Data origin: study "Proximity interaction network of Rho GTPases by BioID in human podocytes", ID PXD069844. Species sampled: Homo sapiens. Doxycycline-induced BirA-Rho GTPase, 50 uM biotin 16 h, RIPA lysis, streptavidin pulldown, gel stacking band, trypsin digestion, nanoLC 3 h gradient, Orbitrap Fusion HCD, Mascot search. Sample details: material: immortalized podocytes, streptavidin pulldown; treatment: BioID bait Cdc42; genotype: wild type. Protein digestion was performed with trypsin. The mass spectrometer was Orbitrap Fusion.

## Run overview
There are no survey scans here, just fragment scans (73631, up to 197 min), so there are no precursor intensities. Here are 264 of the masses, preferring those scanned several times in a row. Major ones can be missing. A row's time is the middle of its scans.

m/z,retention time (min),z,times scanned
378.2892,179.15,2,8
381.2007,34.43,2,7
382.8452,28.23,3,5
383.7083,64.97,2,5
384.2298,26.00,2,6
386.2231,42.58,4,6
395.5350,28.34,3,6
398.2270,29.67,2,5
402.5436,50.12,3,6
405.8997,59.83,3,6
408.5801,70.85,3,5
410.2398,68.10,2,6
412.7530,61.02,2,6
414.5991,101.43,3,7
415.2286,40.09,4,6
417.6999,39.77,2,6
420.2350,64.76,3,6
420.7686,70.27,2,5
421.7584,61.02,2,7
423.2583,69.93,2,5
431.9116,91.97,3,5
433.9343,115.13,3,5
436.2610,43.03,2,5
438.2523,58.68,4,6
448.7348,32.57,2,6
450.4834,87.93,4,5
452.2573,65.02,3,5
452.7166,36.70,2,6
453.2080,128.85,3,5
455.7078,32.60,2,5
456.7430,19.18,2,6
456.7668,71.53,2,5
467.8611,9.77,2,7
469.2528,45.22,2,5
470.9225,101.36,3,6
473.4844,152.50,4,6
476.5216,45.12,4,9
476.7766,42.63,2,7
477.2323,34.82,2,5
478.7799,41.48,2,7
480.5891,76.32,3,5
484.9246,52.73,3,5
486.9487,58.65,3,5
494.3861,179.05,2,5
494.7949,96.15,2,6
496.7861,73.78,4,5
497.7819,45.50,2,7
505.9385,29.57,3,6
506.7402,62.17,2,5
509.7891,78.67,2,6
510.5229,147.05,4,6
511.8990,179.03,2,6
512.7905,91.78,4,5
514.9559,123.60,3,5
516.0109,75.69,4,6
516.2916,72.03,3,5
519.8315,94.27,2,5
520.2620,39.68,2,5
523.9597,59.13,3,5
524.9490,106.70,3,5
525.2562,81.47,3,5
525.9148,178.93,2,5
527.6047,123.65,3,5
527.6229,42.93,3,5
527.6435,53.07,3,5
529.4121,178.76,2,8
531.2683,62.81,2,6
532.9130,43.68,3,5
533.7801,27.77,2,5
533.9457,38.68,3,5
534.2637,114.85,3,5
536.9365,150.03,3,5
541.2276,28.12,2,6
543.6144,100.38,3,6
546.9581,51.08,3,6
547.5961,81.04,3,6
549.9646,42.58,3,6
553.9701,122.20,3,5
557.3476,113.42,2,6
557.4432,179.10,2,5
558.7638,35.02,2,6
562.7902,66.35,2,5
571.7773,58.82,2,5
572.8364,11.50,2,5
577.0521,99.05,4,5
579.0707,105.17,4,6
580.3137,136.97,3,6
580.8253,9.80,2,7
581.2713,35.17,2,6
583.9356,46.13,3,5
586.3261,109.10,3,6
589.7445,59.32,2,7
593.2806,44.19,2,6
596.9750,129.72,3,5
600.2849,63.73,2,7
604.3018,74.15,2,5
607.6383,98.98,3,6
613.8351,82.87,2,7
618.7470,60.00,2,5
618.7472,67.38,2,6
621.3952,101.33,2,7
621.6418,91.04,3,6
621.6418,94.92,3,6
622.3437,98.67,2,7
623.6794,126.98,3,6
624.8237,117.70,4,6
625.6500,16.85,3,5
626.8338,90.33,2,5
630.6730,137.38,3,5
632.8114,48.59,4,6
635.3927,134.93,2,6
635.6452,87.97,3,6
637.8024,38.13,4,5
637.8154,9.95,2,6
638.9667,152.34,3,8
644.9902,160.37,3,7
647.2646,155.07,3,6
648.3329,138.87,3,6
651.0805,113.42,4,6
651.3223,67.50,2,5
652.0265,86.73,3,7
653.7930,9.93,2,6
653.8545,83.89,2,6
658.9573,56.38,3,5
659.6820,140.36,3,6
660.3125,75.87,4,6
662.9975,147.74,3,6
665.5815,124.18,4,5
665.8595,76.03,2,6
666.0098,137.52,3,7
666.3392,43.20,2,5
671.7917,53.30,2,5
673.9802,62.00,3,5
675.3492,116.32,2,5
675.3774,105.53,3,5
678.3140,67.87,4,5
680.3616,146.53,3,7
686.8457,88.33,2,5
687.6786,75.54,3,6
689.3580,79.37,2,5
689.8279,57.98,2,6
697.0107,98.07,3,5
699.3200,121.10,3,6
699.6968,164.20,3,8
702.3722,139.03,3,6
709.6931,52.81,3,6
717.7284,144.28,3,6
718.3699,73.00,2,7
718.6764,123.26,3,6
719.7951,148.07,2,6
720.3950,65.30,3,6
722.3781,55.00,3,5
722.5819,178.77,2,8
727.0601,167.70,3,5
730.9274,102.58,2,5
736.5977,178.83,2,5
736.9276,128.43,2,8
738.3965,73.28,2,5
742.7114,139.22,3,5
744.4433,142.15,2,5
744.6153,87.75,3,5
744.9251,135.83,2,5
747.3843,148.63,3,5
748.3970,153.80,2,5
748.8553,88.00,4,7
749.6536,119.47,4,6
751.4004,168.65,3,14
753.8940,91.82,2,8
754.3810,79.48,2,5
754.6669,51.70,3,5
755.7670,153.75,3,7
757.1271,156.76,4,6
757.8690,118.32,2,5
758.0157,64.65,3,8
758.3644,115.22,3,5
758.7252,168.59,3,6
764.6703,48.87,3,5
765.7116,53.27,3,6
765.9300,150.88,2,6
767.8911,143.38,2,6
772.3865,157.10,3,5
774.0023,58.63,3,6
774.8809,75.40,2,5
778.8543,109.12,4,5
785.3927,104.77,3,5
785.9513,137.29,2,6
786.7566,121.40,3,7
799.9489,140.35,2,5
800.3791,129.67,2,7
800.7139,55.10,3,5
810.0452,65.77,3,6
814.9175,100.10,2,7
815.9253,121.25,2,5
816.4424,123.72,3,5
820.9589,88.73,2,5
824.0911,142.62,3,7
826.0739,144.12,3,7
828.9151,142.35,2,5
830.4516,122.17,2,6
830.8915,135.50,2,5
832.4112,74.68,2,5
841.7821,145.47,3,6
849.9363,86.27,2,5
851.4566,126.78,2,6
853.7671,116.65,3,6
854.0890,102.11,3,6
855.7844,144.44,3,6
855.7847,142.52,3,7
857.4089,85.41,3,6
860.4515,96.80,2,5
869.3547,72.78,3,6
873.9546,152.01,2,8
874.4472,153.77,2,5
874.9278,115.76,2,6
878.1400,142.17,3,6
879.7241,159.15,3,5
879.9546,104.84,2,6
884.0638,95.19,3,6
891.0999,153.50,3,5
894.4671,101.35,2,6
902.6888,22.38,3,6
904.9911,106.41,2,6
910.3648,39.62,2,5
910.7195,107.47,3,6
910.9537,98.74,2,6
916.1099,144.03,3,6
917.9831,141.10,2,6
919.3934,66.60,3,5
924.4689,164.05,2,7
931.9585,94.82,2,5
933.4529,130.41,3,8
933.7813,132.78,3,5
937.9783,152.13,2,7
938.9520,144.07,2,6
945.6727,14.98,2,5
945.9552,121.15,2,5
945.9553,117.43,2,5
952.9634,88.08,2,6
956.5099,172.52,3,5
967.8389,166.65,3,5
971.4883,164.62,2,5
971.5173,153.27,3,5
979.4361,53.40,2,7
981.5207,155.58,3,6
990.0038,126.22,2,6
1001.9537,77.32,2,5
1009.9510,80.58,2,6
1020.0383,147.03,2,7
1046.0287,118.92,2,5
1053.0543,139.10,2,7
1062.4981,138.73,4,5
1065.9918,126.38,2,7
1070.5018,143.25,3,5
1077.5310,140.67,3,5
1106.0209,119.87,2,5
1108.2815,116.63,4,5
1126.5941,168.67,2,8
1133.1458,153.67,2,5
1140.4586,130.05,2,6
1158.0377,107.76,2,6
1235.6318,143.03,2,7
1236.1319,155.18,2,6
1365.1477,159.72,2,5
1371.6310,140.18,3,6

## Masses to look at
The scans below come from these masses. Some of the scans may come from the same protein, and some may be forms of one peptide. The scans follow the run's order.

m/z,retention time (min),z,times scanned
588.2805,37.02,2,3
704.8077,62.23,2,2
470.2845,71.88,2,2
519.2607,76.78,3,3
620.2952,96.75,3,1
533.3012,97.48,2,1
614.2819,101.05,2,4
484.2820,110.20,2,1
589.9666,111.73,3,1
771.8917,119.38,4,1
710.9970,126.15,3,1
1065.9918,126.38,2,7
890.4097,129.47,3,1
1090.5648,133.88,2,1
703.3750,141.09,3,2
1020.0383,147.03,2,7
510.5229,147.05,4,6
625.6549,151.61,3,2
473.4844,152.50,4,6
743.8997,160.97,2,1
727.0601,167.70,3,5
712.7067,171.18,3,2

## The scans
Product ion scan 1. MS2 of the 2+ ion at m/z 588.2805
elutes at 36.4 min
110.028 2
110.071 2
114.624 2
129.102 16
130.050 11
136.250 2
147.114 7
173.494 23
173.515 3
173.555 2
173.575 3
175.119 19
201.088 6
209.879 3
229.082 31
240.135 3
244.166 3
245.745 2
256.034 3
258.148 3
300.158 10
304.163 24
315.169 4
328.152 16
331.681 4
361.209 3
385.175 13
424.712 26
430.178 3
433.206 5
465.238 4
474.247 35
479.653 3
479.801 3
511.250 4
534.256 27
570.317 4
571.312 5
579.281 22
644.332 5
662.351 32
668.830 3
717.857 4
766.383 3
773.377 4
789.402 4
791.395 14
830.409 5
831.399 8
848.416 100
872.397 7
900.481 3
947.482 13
Call: EPSKAETEER (fairly confident, 85%) / anything else (doubtful, 15%)
Source protein: Protein FAM171B (FAM171B, Q6P995)
Assigned peaks: y1 at 175.119 | y2 at 304.163 | y3 at 433.206 | y4 at 534.256 | precursor-H2O^2 at 579.281 | b8 at 872.397

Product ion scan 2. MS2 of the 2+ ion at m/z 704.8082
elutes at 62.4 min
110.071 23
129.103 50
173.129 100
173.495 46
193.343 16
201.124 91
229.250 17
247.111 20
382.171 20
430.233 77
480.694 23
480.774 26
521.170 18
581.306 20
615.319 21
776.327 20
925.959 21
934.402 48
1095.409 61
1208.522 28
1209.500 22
Call: TVLC[Carboxymethyl]GTC[Carboxymethyl]GQPADK (confident, 99%)
Source protein: Prelamin-A/C (LMNA, P02545)
Assigned peaks: y1-H2O at 129.103 | a2 at 173.129 | b2 at 201.124 | y4 at 430.233 | y6 at 615.319 | y7 at 776.327 | y9 at 934.402 | y10 at 1095.409 | y11 at 1208.522

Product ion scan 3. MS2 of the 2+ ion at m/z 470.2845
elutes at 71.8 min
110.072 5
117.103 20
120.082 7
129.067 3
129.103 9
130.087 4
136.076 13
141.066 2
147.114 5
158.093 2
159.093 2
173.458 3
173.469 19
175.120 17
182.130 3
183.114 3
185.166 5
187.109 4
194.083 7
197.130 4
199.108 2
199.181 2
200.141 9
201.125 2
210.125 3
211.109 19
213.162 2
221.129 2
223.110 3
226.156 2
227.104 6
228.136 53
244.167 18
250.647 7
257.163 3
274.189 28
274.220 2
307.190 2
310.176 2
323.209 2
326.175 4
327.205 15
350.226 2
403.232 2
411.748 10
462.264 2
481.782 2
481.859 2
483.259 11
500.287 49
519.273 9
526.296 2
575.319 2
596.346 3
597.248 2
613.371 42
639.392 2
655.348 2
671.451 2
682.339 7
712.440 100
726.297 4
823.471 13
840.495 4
Call: VQVLPEVR (confident, 99%)
Source protein: Nectin-2 (NECTIN2, Q92692)
Assigned peaks: y1-NH3 at 158.093 | y1 at 175.120 | int. VL-CO at 185.166 | int. PE-CO at 199.108 | a2 at 200.141 | b2-H2O at 210.125 | b2-NH3 at 211.109 | int. VL at 213.162 | int. PE at 227.104 | b2 at 228.136 | y4^2 at 250.647 | y2-NH3 at 257.163 | y2 at 274.189 | y5^2 at 307.190 | b3-NH3 at 310.176 | int. PEV at 326.175 | b3 at 327.205 | y3 at 403.232 | y7-H2O^2 at 411.748 | y4-NH3 at 483.259 | y4 at 500.287 | y5-NH3 at 596.346 | y5 at 613.371 | y6 at 712.440 | y7-NH3 at 823.471 | y7 at 840.495

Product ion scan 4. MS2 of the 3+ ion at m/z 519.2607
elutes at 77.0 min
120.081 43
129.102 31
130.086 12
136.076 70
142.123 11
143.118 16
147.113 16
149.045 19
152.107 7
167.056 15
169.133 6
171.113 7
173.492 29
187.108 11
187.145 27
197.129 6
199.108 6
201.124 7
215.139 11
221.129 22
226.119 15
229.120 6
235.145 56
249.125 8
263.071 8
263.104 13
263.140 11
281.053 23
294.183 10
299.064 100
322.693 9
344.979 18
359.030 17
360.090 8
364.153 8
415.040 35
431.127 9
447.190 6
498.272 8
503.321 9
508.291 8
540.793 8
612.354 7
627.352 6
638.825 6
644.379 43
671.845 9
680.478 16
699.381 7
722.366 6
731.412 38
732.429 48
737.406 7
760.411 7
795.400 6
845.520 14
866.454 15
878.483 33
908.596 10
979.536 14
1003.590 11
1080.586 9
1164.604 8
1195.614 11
Call: YVEC[Carboxymethyl]SALTQK[Carboxymethyl]GLK (leaning, 70%) / anything else (doubtful, 30%)
Source protein: Cell division control protein 42 homolog (CDC42, P60953) (or a close relative), if the peptide is right
Assigned peaks: y1-H2O at 129.102 | y1-NH3 at 130.086 | Y immonium at 136.076 | y1 at 147.113 | a2 at 235.145 | b2 at 263.140 | y4 at 503.321 | y6 at 732.429 | y7 at 845.520 | y9 at 1003.590 | y10 at 1164.604

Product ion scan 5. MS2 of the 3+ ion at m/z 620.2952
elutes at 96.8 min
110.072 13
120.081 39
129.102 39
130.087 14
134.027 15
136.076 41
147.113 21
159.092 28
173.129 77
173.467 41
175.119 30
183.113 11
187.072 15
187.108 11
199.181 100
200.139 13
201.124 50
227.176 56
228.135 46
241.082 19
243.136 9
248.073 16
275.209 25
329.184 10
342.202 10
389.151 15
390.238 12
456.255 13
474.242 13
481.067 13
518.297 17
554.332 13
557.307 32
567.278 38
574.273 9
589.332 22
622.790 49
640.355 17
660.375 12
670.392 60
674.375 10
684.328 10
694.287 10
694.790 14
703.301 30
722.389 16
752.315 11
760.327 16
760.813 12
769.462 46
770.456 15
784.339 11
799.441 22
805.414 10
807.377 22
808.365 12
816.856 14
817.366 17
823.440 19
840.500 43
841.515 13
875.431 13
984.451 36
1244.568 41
Call: ILLNC[Carboxymethyl]PYC[Carboxymethyl]TFNADKK (confident, 99%)
Source protein: Activity-dependent neuroprotector homeobox protein (ADNP, Q9H2P0)
Assigned peaks: F immonium at 120.081 | y1-H2O at 129.102 | y1-NH3 at 130.087 | Y immonium at 136.076 | y1 at 147.113 | y3-NH3^2 at 187.108 | a2 at 199.181 | b2 at 227.176 | y2 at 275.209 | int. LNC[Carboxymethyl] at 389.151 | y3 at 390.238 | y5-H2O at 557.307 | y10^2 at 622.790 | y11-H2O^2 at 694.287 | y11-NH3^2 at 694.790 | y11^2 at 703.301 | y6 at 722.389 | y12^2 at 760.327 | y7-H2O at 805.414 | y13^2 at 816.856 | y7 at 823.440 | b7 at 875.431 | y8 at 984.451 | y10 at 1244.568

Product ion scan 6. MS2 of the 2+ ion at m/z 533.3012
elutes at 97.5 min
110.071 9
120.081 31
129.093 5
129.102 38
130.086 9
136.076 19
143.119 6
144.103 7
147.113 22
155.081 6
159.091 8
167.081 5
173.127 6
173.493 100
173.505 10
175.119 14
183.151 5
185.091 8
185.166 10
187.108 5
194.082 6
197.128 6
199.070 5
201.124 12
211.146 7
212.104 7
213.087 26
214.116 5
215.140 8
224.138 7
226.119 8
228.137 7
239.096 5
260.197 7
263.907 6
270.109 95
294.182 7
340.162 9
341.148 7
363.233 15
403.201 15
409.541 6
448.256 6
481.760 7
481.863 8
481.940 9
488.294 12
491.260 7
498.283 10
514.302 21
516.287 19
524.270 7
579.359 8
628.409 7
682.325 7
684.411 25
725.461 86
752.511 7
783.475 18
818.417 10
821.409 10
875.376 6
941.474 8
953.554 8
Call: [Formyl]-SPGAPGPLTLK (leaning, 80%) / S[Formyl]PGAPGPLTLK (doubtful, 10%)
Too few site-determining ions to place the modification firmly.
Source protein: Zyxin (ZYX, Q15942)
Assigned peaks under the best match: y1-H2O at 129.102 | y1-NH3 at 130.086 | y1 at 147.113 | a2 at 185.091 | b2 at 213.087 | int. PGA at 226.119 | y2 at 260.197 | b3 at 270.109 | b4 at 341.148 | y7^2 at 363.233 | y6 at 628.409 | y7 at 725.461

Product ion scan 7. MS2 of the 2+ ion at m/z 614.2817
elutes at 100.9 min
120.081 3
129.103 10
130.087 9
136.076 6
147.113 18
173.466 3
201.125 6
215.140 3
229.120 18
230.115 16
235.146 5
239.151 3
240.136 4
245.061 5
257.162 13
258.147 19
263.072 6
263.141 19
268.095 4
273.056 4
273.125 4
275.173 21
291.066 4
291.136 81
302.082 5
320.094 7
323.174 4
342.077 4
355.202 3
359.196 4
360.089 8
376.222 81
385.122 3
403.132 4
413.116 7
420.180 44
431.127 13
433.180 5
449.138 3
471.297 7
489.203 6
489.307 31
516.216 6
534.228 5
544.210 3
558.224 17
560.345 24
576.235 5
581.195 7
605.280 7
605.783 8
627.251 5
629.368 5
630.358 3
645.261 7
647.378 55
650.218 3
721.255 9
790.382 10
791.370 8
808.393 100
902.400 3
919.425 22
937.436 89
Call: [Formyl]-YVEC[Carboxymethyl]SALTQK (fairly confident, 90%)
Source protein: Cell division control protein 42 homolog (CDC42, P60953) (or a close relative)
Assigned peaks: y1-H2O at 129.103 | y1-NH3 at 130.087 | Y immonium at 136.076 | y1 at 147.113 | int. VE-CO at 201.125 | int. LT at 215.140 | int. VE at 229.120 | int. TQ at 230.115 | y2-H2O at 257.162 | y2-NH3 at 258.147 | int. EC[Carboxymethyl]-CO at 263.072 | a2 at 263.141 | int. EC[Carboxymethyl]-H2O at 273.056 | b2-H2O at 273.125 | y2 at 275.173 | int. EC[Carboxymethyl] at 291.066 | b2 at 291.136 | int. C[Carboxymethyl]SA-H2O at 302.082 | int. C[Carboxymethyl]SA at 320.094 | y3-NH3 at 359.196 | y3 at 376.222 | b3 at 420.180 | int. C[Carboxymethyl]SAL at 433.180 | int. EC[Carboxymethyl]SA at 449.138 | y4-H2O at 471.297 | y4 at 489.307 | y5 at 560.345 | b4 at 581.195 | precursor-H2O^2 at 605.280 | precursor-H2O^2 M+1 at 605.783 | y6-H2O at 629.368 | y6 at 647.378 | b5-H2O at 650.218 | b6-H2O at 721.255 | y7-H2O at 790.382 | y7-NH3 at 791.370 | y7 at 808.393 | y8-H2O at 919.425 | y8 at 937.436

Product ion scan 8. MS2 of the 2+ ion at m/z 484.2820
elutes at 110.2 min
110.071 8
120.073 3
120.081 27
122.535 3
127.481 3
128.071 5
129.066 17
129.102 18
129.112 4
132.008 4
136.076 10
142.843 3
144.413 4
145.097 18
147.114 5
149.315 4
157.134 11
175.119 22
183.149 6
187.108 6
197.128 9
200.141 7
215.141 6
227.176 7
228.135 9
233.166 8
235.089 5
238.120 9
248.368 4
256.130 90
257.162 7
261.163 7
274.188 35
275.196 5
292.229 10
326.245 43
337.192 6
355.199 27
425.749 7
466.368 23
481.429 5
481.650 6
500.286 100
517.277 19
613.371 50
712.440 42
Against scan 3, the neutral mass is about 28.00 Da heavier. Shared peaks include that scan's y1, y2, y4, y5 and y6. Shifted by that mass: scan 3's b2 to 256.130, b3 to 355.199.
Call: [Formyl]-VQVLPEVR (fairly confident, 90%)
Source protein: Nectin-2 (NECTIN2, Q92692)
Assigned peaks: b1 at 128.071 | y1 at 175.119 | a2 at 228.135 | b2-H2O at 238.120 | b2 at 256.130 | y2-NH3 at 257.162 | y2 at 274.188 | b3-H2O at 337.192 | b3 at 355.199 | y4 at 500.286 | y5 at 613.371 | y6 at 712.440

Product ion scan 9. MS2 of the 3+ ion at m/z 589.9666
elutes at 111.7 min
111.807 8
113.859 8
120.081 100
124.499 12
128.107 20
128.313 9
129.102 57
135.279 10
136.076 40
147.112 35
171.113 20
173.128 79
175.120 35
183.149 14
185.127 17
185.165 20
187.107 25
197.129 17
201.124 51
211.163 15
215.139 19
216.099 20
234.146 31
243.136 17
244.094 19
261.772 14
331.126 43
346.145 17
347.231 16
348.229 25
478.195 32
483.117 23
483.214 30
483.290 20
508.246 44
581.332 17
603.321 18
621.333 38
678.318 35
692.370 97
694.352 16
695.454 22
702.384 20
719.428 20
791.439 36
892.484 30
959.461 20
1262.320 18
Call: VTFSQDPTTVALC[Carboxymethyl]ISK (confident, 99%)
Source protein: Nectin-2 (NECTIN2, Q92692)
Assigned peaks: F immonium at 120.081 | y1-H2O at 129.102 | y1 at 147.112 | int. VA at 171.113 | a2 at 173.128 | int. AL at 185.127 | b2 at 201.124 | int. SQ at 216.099 | y2 at 234.146 | int. QD at 244.094 | int. SQD at 331.126 | int. ALC[Carboxymethyl] at 346.145 | y3 at 347.231 | int. FSQD at 478.195 | y4 at 508.246 | y5-H2O at 603.321 | y5 at 621.333 | b6 at 678.318 | y6 at 692.370 | y7 at 791.439 | y8 at 892.484 | b9-H2O at 959.461

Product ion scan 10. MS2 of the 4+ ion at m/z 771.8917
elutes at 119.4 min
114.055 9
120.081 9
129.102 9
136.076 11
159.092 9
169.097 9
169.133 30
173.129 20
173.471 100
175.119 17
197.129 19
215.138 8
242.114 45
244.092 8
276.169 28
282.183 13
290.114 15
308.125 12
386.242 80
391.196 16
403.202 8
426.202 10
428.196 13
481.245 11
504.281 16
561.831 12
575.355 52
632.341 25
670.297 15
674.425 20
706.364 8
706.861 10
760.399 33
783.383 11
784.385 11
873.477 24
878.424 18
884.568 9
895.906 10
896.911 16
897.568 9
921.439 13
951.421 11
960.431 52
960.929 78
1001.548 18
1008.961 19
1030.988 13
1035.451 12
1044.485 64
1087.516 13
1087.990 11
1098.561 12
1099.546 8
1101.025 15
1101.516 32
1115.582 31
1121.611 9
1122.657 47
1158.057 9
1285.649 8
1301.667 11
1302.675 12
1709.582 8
Call: ADGVTVTC[Carboxymethyl]KVEHESFEEPALIPVTLSVR (fairly confident, 90%)
Source protein: Nectin-2 (NECTIN2, Q92692)
Assigned peaks: F immonium at 120.081 | y1 at 175.119 | b3 at 244.092 | int. PAL at 282.183 | y7^2 at 386.242 | b5-H2O at 426.202 | y5 at 575.355 | y6 at 674.425 | y8 at 884.568 | b16^2 at 895.906 | b17-H2O^2 at 951.421 | b17^2 at 960.431 | b17^2 M+1 at 960.929 | b18^2 at 1008.961 | b19-H2O^2 at 1035.451 | b19^2 at 1044.485 | b20^2 at 1101.025

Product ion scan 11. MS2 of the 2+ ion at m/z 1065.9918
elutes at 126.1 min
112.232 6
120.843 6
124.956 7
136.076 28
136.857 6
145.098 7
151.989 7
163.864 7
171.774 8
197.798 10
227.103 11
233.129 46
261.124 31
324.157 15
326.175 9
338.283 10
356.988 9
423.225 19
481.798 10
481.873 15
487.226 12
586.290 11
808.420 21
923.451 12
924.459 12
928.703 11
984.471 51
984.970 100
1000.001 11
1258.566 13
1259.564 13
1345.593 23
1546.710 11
Call: YPPEVSISGYDDNWYLGR (fairly confident, 90%)
Source protein: Nectin-2 (NECTIN2, Q92692)
Assigned peaks: Y immonium at 136.076 | int. PE at 227.103 | a2 at 233.129 | b2 at 261.124 | int. PPE at 324.157 | int. PEV at 326.175 | int. PPEV at 423.225 | b4 at 487.226 | b5 at 586.290 | y6 at 808.420 | y7 at 923.451 | y7 M+1 at 924.459 | y17^2 at 984.471 | y17^2 M+1 at 984.970 | y10 at 1258.566 | y10 M+1 at 1259.564 | y11 at 1345.593

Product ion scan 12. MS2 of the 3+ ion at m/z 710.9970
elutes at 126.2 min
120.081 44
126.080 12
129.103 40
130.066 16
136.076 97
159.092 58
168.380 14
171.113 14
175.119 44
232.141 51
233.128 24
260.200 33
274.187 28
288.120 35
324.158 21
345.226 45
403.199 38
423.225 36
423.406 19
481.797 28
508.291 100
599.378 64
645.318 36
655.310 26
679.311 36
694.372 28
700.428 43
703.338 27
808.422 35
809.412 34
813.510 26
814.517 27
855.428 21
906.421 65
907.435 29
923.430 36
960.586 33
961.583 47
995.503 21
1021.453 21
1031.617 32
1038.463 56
Call: YPPEVSISGYDDNWYLGR (fairly confident, 90%)
Source protein: Nectin-2 (NECTIN2, Q92692)
Assigned peaks: Y immonium at 136.076 | W immonium at 159.092 | int. LG at 171.113 | y1 at 175.119 | y2 at 232.141 | a2 at 233.128 | int. PPE at 324.158 | y3 at 345.226 | int. PPEV at 423.225 | y4 at 508.291 | b6-H2O at 655.310 | y5 at 694.372 | y6 at 808.422 | b8-H2O at 855.428 | y7-NH3 at 906.421 | y7 at 923.430 | y8-NH3 at 1021.453 | y8 at 1038.463

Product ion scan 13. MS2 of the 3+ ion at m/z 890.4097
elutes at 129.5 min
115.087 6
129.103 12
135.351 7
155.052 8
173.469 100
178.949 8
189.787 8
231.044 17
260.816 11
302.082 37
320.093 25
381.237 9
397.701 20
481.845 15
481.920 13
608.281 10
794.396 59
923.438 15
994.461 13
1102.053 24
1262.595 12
Call: C[Carboxymethyl]SAFPLEQEADLIEAAEPGGPHSSR (tentative, 60%) / anything else (tentative, 40%)
Source protein: Ankyrin repeat and LEM domain-containing protein 2 (ANKLE2, Q86XL3), if the peptide is right
Assigned peaks: b2-H2O at 231.044 | b3-H2O at 302.082 | b3 at 320.093 | y8^2 at 397.701 | y8 at 794.396 | y9 at 923.438

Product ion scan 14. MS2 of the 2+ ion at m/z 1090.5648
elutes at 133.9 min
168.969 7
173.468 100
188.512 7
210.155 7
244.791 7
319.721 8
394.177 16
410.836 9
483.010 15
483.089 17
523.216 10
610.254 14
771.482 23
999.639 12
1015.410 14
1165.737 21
Call: [Formyl]-VEHESFEEPALIPVTLSVR (doubtful, 35%) / anything else (leaning, 65%)
Source protein: Nectin-2 (NECTIN2, Q92692), if the peptide is right
Assigned peaks: b3 at 394.177 | b4 at 523.216 | b5 at 610.254 | y7 at 771.482 | b8 at 1015.410 | y11 at 1165.737

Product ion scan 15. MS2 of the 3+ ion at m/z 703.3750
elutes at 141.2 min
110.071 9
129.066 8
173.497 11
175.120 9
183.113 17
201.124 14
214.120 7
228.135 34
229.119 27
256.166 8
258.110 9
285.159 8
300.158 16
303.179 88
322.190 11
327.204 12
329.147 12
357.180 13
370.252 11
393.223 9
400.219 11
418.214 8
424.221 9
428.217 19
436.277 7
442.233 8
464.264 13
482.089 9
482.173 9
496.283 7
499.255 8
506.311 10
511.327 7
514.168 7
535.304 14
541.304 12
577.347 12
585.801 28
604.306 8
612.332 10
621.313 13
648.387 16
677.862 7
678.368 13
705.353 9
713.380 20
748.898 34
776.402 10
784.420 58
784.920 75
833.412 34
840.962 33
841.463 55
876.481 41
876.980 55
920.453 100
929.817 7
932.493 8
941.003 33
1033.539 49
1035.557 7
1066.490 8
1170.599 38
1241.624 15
Call: GAVEALAAALAHISGATSVDQR (confident, 99%)
Source protein: Nucleolar RNA helicase 2 (DDX21, Q9NR30)
Assigned peaks: H immonium at 110.071 | b2 at 129.066 | y1 at 175.120 | int. IS-H2O at 183.113 | int. IS at 201.124 | int. AAA at 214.120 | b3 at 228.135 | int. VE at 229.119 | int. ALA at 256.166 | int. AVE at 300.158 | y2 at 303.179 | int. LAH at 322.190 | int. ALAA at 327.204 | b4 at 357.180 | a5 at 400.219 | y3 at 418.214 | b5 at 428.217 | y4-H2O at 499.255 | b6 at 541.304 | y11^2 at 585.801 | y5 at 604.306 | b7 at 612.332 | y12^2 at 621.313 | y13^2 at 677.862 | y6 at 705.353 | y14^2 at 713.380 | y15^2 at 748.898 | y7 at 776.402 | y16^2 at 784.420 | y16^2 M+1 at 784.920 | y8 at 833.412 | y17^2 at 840.962 | y17^2 M+1 at 841.463 | y18^2 at 876.481 | y18^2 M+1 at 876.980 | y9 at 920.453 | y19-NH3^2 at 932.493 | y19^2 at 941.003 | y10 at 1033.539 | y11 at 1170.599 | y12 at 1241.624

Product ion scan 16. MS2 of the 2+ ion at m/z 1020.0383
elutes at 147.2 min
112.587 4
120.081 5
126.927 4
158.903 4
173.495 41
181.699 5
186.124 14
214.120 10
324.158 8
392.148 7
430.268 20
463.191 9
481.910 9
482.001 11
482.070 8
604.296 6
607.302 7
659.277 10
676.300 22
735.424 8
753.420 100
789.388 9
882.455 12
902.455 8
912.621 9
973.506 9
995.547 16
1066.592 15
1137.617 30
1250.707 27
Call: NVFDEAILAALEPPEPK[Carboxymethyl]K (leaning, 70%) / anything else (doubtful, 30%)
Source protein: Cell division control protein 42 homolog (CDC42, P60953), if the peptide is right
Assigned peaks: F immonium at 120.081 | a2 at 186.124 | b2 at 214.120 | int. EPP at 324.158 | int. FDE at 392.148 | y3 at 430.268 | b6-NH3 at 659.277 | b6 at 676.300 | y6 at 753.420 | b7 at 789.388 | y7 at 882.455 | b8 at 902.455 | b9 at 973.506 | y8 at 995.547 | y9 at 1066.592 | y10 at 1137.617 | y11 at 1250.707

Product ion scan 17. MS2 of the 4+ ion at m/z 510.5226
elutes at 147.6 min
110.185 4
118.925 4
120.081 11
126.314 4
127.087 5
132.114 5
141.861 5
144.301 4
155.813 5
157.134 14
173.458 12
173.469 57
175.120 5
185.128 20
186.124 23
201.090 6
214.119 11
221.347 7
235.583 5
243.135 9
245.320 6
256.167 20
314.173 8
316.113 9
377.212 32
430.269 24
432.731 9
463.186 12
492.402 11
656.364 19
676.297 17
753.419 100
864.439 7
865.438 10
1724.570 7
Call: NVFDEAILAALEPPEPK[Carboxymethyl]K (doubtful, 35%) / anything else (leaning, 65%)
Source protein: Cell division control protein 42 homolog (CDC42, P60953), if the peptide is right
Assigned peaks: F immonium at 120.081 | int. AI-CO at 157.134 | int. AI at 185.128 | a2 at 186.124 | int. EA at 201.090 | b2 at 214.119 | int. LE at 243.135 | int. LAA at 256.167 | int. EAI at 314.173 | int. DEA at 316.113 | y6^2 at 377.212 | y3 at 430.269 | y7-H2O^2 at 432.731 | int. FDEA at 463.186 | y5 at 656.364 | b6 at 676.297 | y6 at 753.419 | y7-NH3 at 865.438

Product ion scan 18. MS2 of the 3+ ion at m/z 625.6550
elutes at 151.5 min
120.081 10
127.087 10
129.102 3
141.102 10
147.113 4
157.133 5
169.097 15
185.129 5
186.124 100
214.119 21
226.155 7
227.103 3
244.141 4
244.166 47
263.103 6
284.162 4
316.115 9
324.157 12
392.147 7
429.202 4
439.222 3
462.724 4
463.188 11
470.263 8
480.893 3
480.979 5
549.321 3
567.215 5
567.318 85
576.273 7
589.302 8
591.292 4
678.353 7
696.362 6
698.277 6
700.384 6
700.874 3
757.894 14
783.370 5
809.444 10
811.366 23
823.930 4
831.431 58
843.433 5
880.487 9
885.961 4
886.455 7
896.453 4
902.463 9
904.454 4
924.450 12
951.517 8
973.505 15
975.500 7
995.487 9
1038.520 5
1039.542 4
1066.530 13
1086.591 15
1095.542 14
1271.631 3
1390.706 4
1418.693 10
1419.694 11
Call: NVFDEAILAALEPPEPK with a sodium ion in place of a proton (+21.982 Da); the site is not settled (fairly confident, 90%)
Source protein: Cell division control protein 42 homolog (CDC42, P60953)
Assigned peaks: F immonium at 120.081 | y1-H2O at 129.102 | y1 at 147.113 | int. AI-CO at 157.133 | int. AI at 185.129 | a2 at 186.124 | b2 at 214.119 | y2-H2O at 226.155 | int. EP at 227.103 | y2 at 244.166 | int. FD at 263.103 | y5^2 at 284.162 | int. EPP at 324.157 | y4 at 470.263 | y5 at 567.318 | y6-H2O at 678.353 | y6 at 696.362 | b6 at 698.277 | y13^2 at 700.384 | y14^2 at 757.894 | a7 at 783.370 | y7 at 809.444 | b7 at 811.366 | y15^2 at 831.431 | y8 at 880.487 | a8 at 896.453 | b8 at 924.450 | y9 at 951.517 | b9 at 995.487 | b10 at 1066.530

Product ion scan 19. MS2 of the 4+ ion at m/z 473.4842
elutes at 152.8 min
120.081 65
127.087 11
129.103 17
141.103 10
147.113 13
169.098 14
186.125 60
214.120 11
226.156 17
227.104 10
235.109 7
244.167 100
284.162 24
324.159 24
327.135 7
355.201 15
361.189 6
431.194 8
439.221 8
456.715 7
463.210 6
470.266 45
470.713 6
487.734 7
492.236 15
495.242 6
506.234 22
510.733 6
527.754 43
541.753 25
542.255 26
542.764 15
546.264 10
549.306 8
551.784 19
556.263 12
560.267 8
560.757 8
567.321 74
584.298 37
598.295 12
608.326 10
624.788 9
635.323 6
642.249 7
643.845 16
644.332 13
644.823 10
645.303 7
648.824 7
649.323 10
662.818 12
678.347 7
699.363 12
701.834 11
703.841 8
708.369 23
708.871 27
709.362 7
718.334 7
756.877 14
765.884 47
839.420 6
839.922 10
Compared with scan 18, this peptide measures about 15.96 Da heavier. The peaks in common include scan 18's b2, y1, y2, y4, y5 and y5^2. Moved by the same mass, divided by the ion's charge: that scan's y13^2 to 708.369, y14^2 to 765.884, y15^2 to 839.420.
Call: NVFDEAILAALEPPEPK plus a calcium ion in place of two protons (+37.947 Da), site not determined (fairly confident, 90%)
Source protein: Cell division control protein 42 homolog (CDC42, P60953)
Assigned peaks: F immonium at 120.081 | y1-H2O at 129.103 | y1 at 147.113 | a2 at 186.125 | b2 at 214.120 | y2-H2O at 226.156 | int. PE at 227.104 | y2 at 244.167 | y5^2 at 284.162 | int. PPE at 324.159 | y3-H2O at 355.201 | b3 at 361.189 | y4 at 470.266 | y9^2 at 495.242 | y5-H2O at 549.306 | y10^2 at 551.784 | y5 at 567.321 | y11^2 at 608.326 | y12-NH3^2 at 635.323 | y12^2 at 643.845 | y13-H2O^2 at 699.363 | y13^2 at 708.369 | y13^2 M+1 at 708.871 | y14-H2O^2 at 756.877 | y14^2 at 765.884 | y15^2 at 839.420 | y15^2 M+1 at 839.922

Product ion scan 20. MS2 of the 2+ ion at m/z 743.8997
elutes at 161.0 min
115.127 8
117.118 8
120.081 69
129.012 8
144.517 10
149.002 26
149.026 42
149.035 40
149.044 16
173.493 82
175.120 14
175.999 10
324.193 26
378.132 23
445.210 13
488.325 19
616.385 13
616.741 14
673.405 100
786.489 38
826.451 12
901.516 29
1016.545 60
Call: [Gln->pyro-Glu]-QVLFDDIGQSLIR (confident, 99%)
Source protein: Nuclear exosome regulator NRDE2 (NRDE2, Q9H7Z3)
Assigned peaks: F immonium at 120.081 | y1 at 175.120 | b3 at 324.193 | int. FDD at 378.132 | y4 at 488.325 | y5 at 616.385 | y6 at 673.405 | y7 at 786.489 | y8 at 901.516 | y9 at 1016.545

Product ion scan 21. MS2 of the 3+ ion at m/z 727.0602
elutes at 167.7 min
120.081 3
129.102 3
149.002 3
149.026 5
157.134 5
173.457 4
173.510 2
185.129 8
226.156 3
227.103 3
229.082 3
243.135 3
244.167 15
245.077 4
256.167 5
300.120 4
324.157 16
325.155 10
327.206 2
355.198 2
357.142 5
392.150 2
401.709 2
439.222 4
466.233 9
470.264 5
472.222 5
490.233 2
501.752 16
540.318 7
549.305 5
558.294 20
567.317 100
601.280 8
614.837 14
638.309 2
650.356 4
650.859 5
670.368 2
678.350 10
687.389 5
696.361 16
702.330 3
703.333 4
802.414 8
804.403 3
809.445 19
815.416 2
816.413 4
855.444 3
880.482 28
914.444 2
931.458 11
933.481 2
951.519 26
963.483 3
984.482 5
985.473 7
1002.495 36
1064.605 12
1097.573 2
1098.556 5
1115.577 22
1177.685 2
Compared with scan 19, this peptide measures about 288.25 Da heavier. The peaks in common include that scan's y2, y4 and y5.
Call: [Formyl]-GLKNVFDEAILAALEPPEPK (leaning, 75%) / anything else (doubtful, 25%)
Source protein: Cell division control protein 42 homolog (CDC42, P60953), if the peptide is right
Assigned peaks: F immonium at 120.081 | y1-H2O at 129.102 | int. AI-CO at 157.134 | int. AI at 185.129 | y2-H2O at 226.156 | int. EP at 227.103 | int. LE at 243.135 | y2 at 244.167 | int. DE at 245.077 | int. LAA at 256.167 | int. EPP at 324.157 | b3 at 327.206 | y3-H2O at 355.198 | int. FDE at 392.150 | b7^2 at 401.709 | b8^2 at 466.233 | y4 at 470.264 | b9^2 at 501.752 | b5 at 540.318 | y5-H2O at 549.305 | b10^2 at 558.294 | y5 at 567.317 | b11^2 at 614.837 | b12^2 at 650.356 | b12^2 M+1 at 650.859 | y6-H2O at 678.350 | b6 at 687.389 | y6 at 696.361 | b7 at 802.414 | y7 at 809.445 | y8 at 880.482 | b8 at 931.458 | y9 at 951.519 | b9-H2O at 984.482 | b9-NH3 at 985.473 | b9 at 1002.495 | y10 at 1064.605 | b10-H2O at 1097.573 | b10-NH3 at 1098.556 | b10 at 1115.577 | y11 at 1177.685

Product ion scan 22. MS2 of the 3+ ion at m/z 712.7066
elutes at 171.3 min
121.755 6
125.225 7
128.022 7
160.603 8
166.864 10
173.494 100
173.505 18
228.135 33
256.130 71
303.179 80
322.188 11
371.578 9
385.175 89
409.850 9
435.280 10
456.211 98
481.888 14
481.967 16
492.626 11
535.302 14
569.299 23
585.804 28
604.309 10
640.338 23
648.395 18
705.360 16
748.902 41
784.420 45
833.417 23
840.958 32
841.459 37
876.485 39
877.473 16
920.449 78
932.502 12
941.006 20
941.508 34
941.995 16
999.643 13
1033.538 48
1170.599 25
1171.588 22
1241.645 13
Compared with scan 15, the neutral mass is about 27.99 Da heavier. The peaks in common include that scan's y11, y11^2, y12, y15^2, y16^2, y17^2, y18^2 and y19^2. Shifted by that mass: that scan's b3 to 256.130, b4 to 385.175, b5 to 456.211, b6 to 569.299, b7 to 640.338.
Call: [Formyl]-GAVEALAAALAHISGATSVDQR (fairly confident, 85%) / anything else (doubtful, 15%)
Source protein: Nucleolar RNA helicase 2 (DDX21, Q9NR30)
Assigned peaks: a3 at 228.135 | b3 at 256.130 | y2 at 303.179 | int. LAH at 322.188 | b4 at 385.175 | b5 at 456.211 | b6 at 569.299 | y11^2 at 585.804 | y5 at 604.309 | b7 at 640.338 | y6 at 705.360 | y15^2 at 748.902 | y16^2 at 784.420 | y8 at 833.417 | y17^2 at 840.958 | y17^2 M+1 at 841.459 | y18^2 at 876.485 | b10-H2O at 877.473 | y9 at 920.449 | y19-NH3^2 at 932.502 | y19^2 at 941.006 | y19^2 M+1 at 941.508 | y10 at 1033.538 | y11 at 1170.599 | y12 at 1241.645

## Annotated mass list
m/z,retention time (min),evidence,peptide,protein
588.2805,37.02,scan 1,EPSKAETEER,FAM171B
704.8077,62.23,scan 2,TVLC[Carboxymethyl]GTC[Carboxymethyl]GQPADK,LMNA
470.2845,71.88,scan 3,VQVLPEVR,NECTIN2
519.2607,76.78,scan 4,YVEC[Carboxymethyl]SALTQK[Carboxymethyl]GLK (uncertain),"CDC42 (or a close relative), if the peptide is right"
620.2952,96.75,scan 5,ILLNC[Carboxymethyl]PYC[Carboxymethyl]TFNADKK,ADNP
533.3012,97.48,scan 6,[Formyl]-SPGAPGPLTLK (site uncertain),ZYX
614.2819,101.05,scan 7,[Formyl]-YVEC[Carboxymethyl]SALTQK,CDC42 (or a close relative)
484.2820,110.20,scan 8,[Formyl]-VQVLPEVR,NECTIN2
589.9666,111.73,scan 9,VTFSQDPTTVALC[Carboxymethyl]ISK,NECTIN2
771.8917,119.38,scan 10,ADGVTVTC[Carboxymethyl]KVEHESFEEPALIPVTLSVR,NECTIN2
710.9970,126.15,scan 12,YPPEVSISGYDDNWYLGR,NECTIN2
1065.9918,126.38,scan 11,YPPEVSISGYDDNWYLGR,NECTIN2
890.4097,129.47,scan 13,C[Carboxymethyl]SAFPLEQEADLIEAAEPGGPHSSR (uncertain),"ANKLE2, if the peptide is right"
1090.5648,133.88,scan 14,[Formyl]-VEHESFEEPALIPVTLSVR (only a guess),"NECTIN2, if the peptide is right"
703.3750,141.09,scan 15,GAVEALAAALAHISGATSVDQR,DDX21
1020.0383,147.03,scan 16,NVFDEAILAALEPPEPK[Carboxymethyl]K (uncertain),"CDC42, if the peptide is right"
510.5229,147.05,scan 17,NVFDEAILAALEPPEPK[Carboxymethyl]K (only a guess),"CDC42, if the peptide is right"
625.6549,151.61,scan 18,NVFDEAILAALEPPEPK with a sodium ion in place of a proton (+21.982 Da); the site is not settled,CDC42
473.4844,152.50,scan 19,NVFDEAILAALEPPEPK with a calcium ion in place of two protons (+37.947 Da) (unlocalised),CDC42
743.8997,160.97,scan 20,[Gln->pyro-Glu]-QVLFDDIGQSLIR,NRDE2
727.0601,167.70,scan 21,[Formyl]-GLKNVFDEAILAALEPPEPK (uncertain),"CDC42, if the peptide is right"
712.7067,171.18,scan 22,[Formyl]-GAVEALAAALAHISGATSVDQR,DDX21

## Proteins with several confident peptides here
- Scans 3, 8, 9, 10, 11 and 12: 4 peptides of Nectin-2 (NECTIN2, Q92692). These scans cover residues 36-43, 171-186 and 231-276 of its 538 residues. Scan 14 may belong here too.
- Scans 7, 18 and 19: 2 peptides of Cell division control protein 42 homolog (CDC42, P60953). These scans cover residues 154-163 and 167-183 of its 191 residues. 1 of the peptides could also come from a close relative. Scans 4, 16, 17 and 21 may belong here too.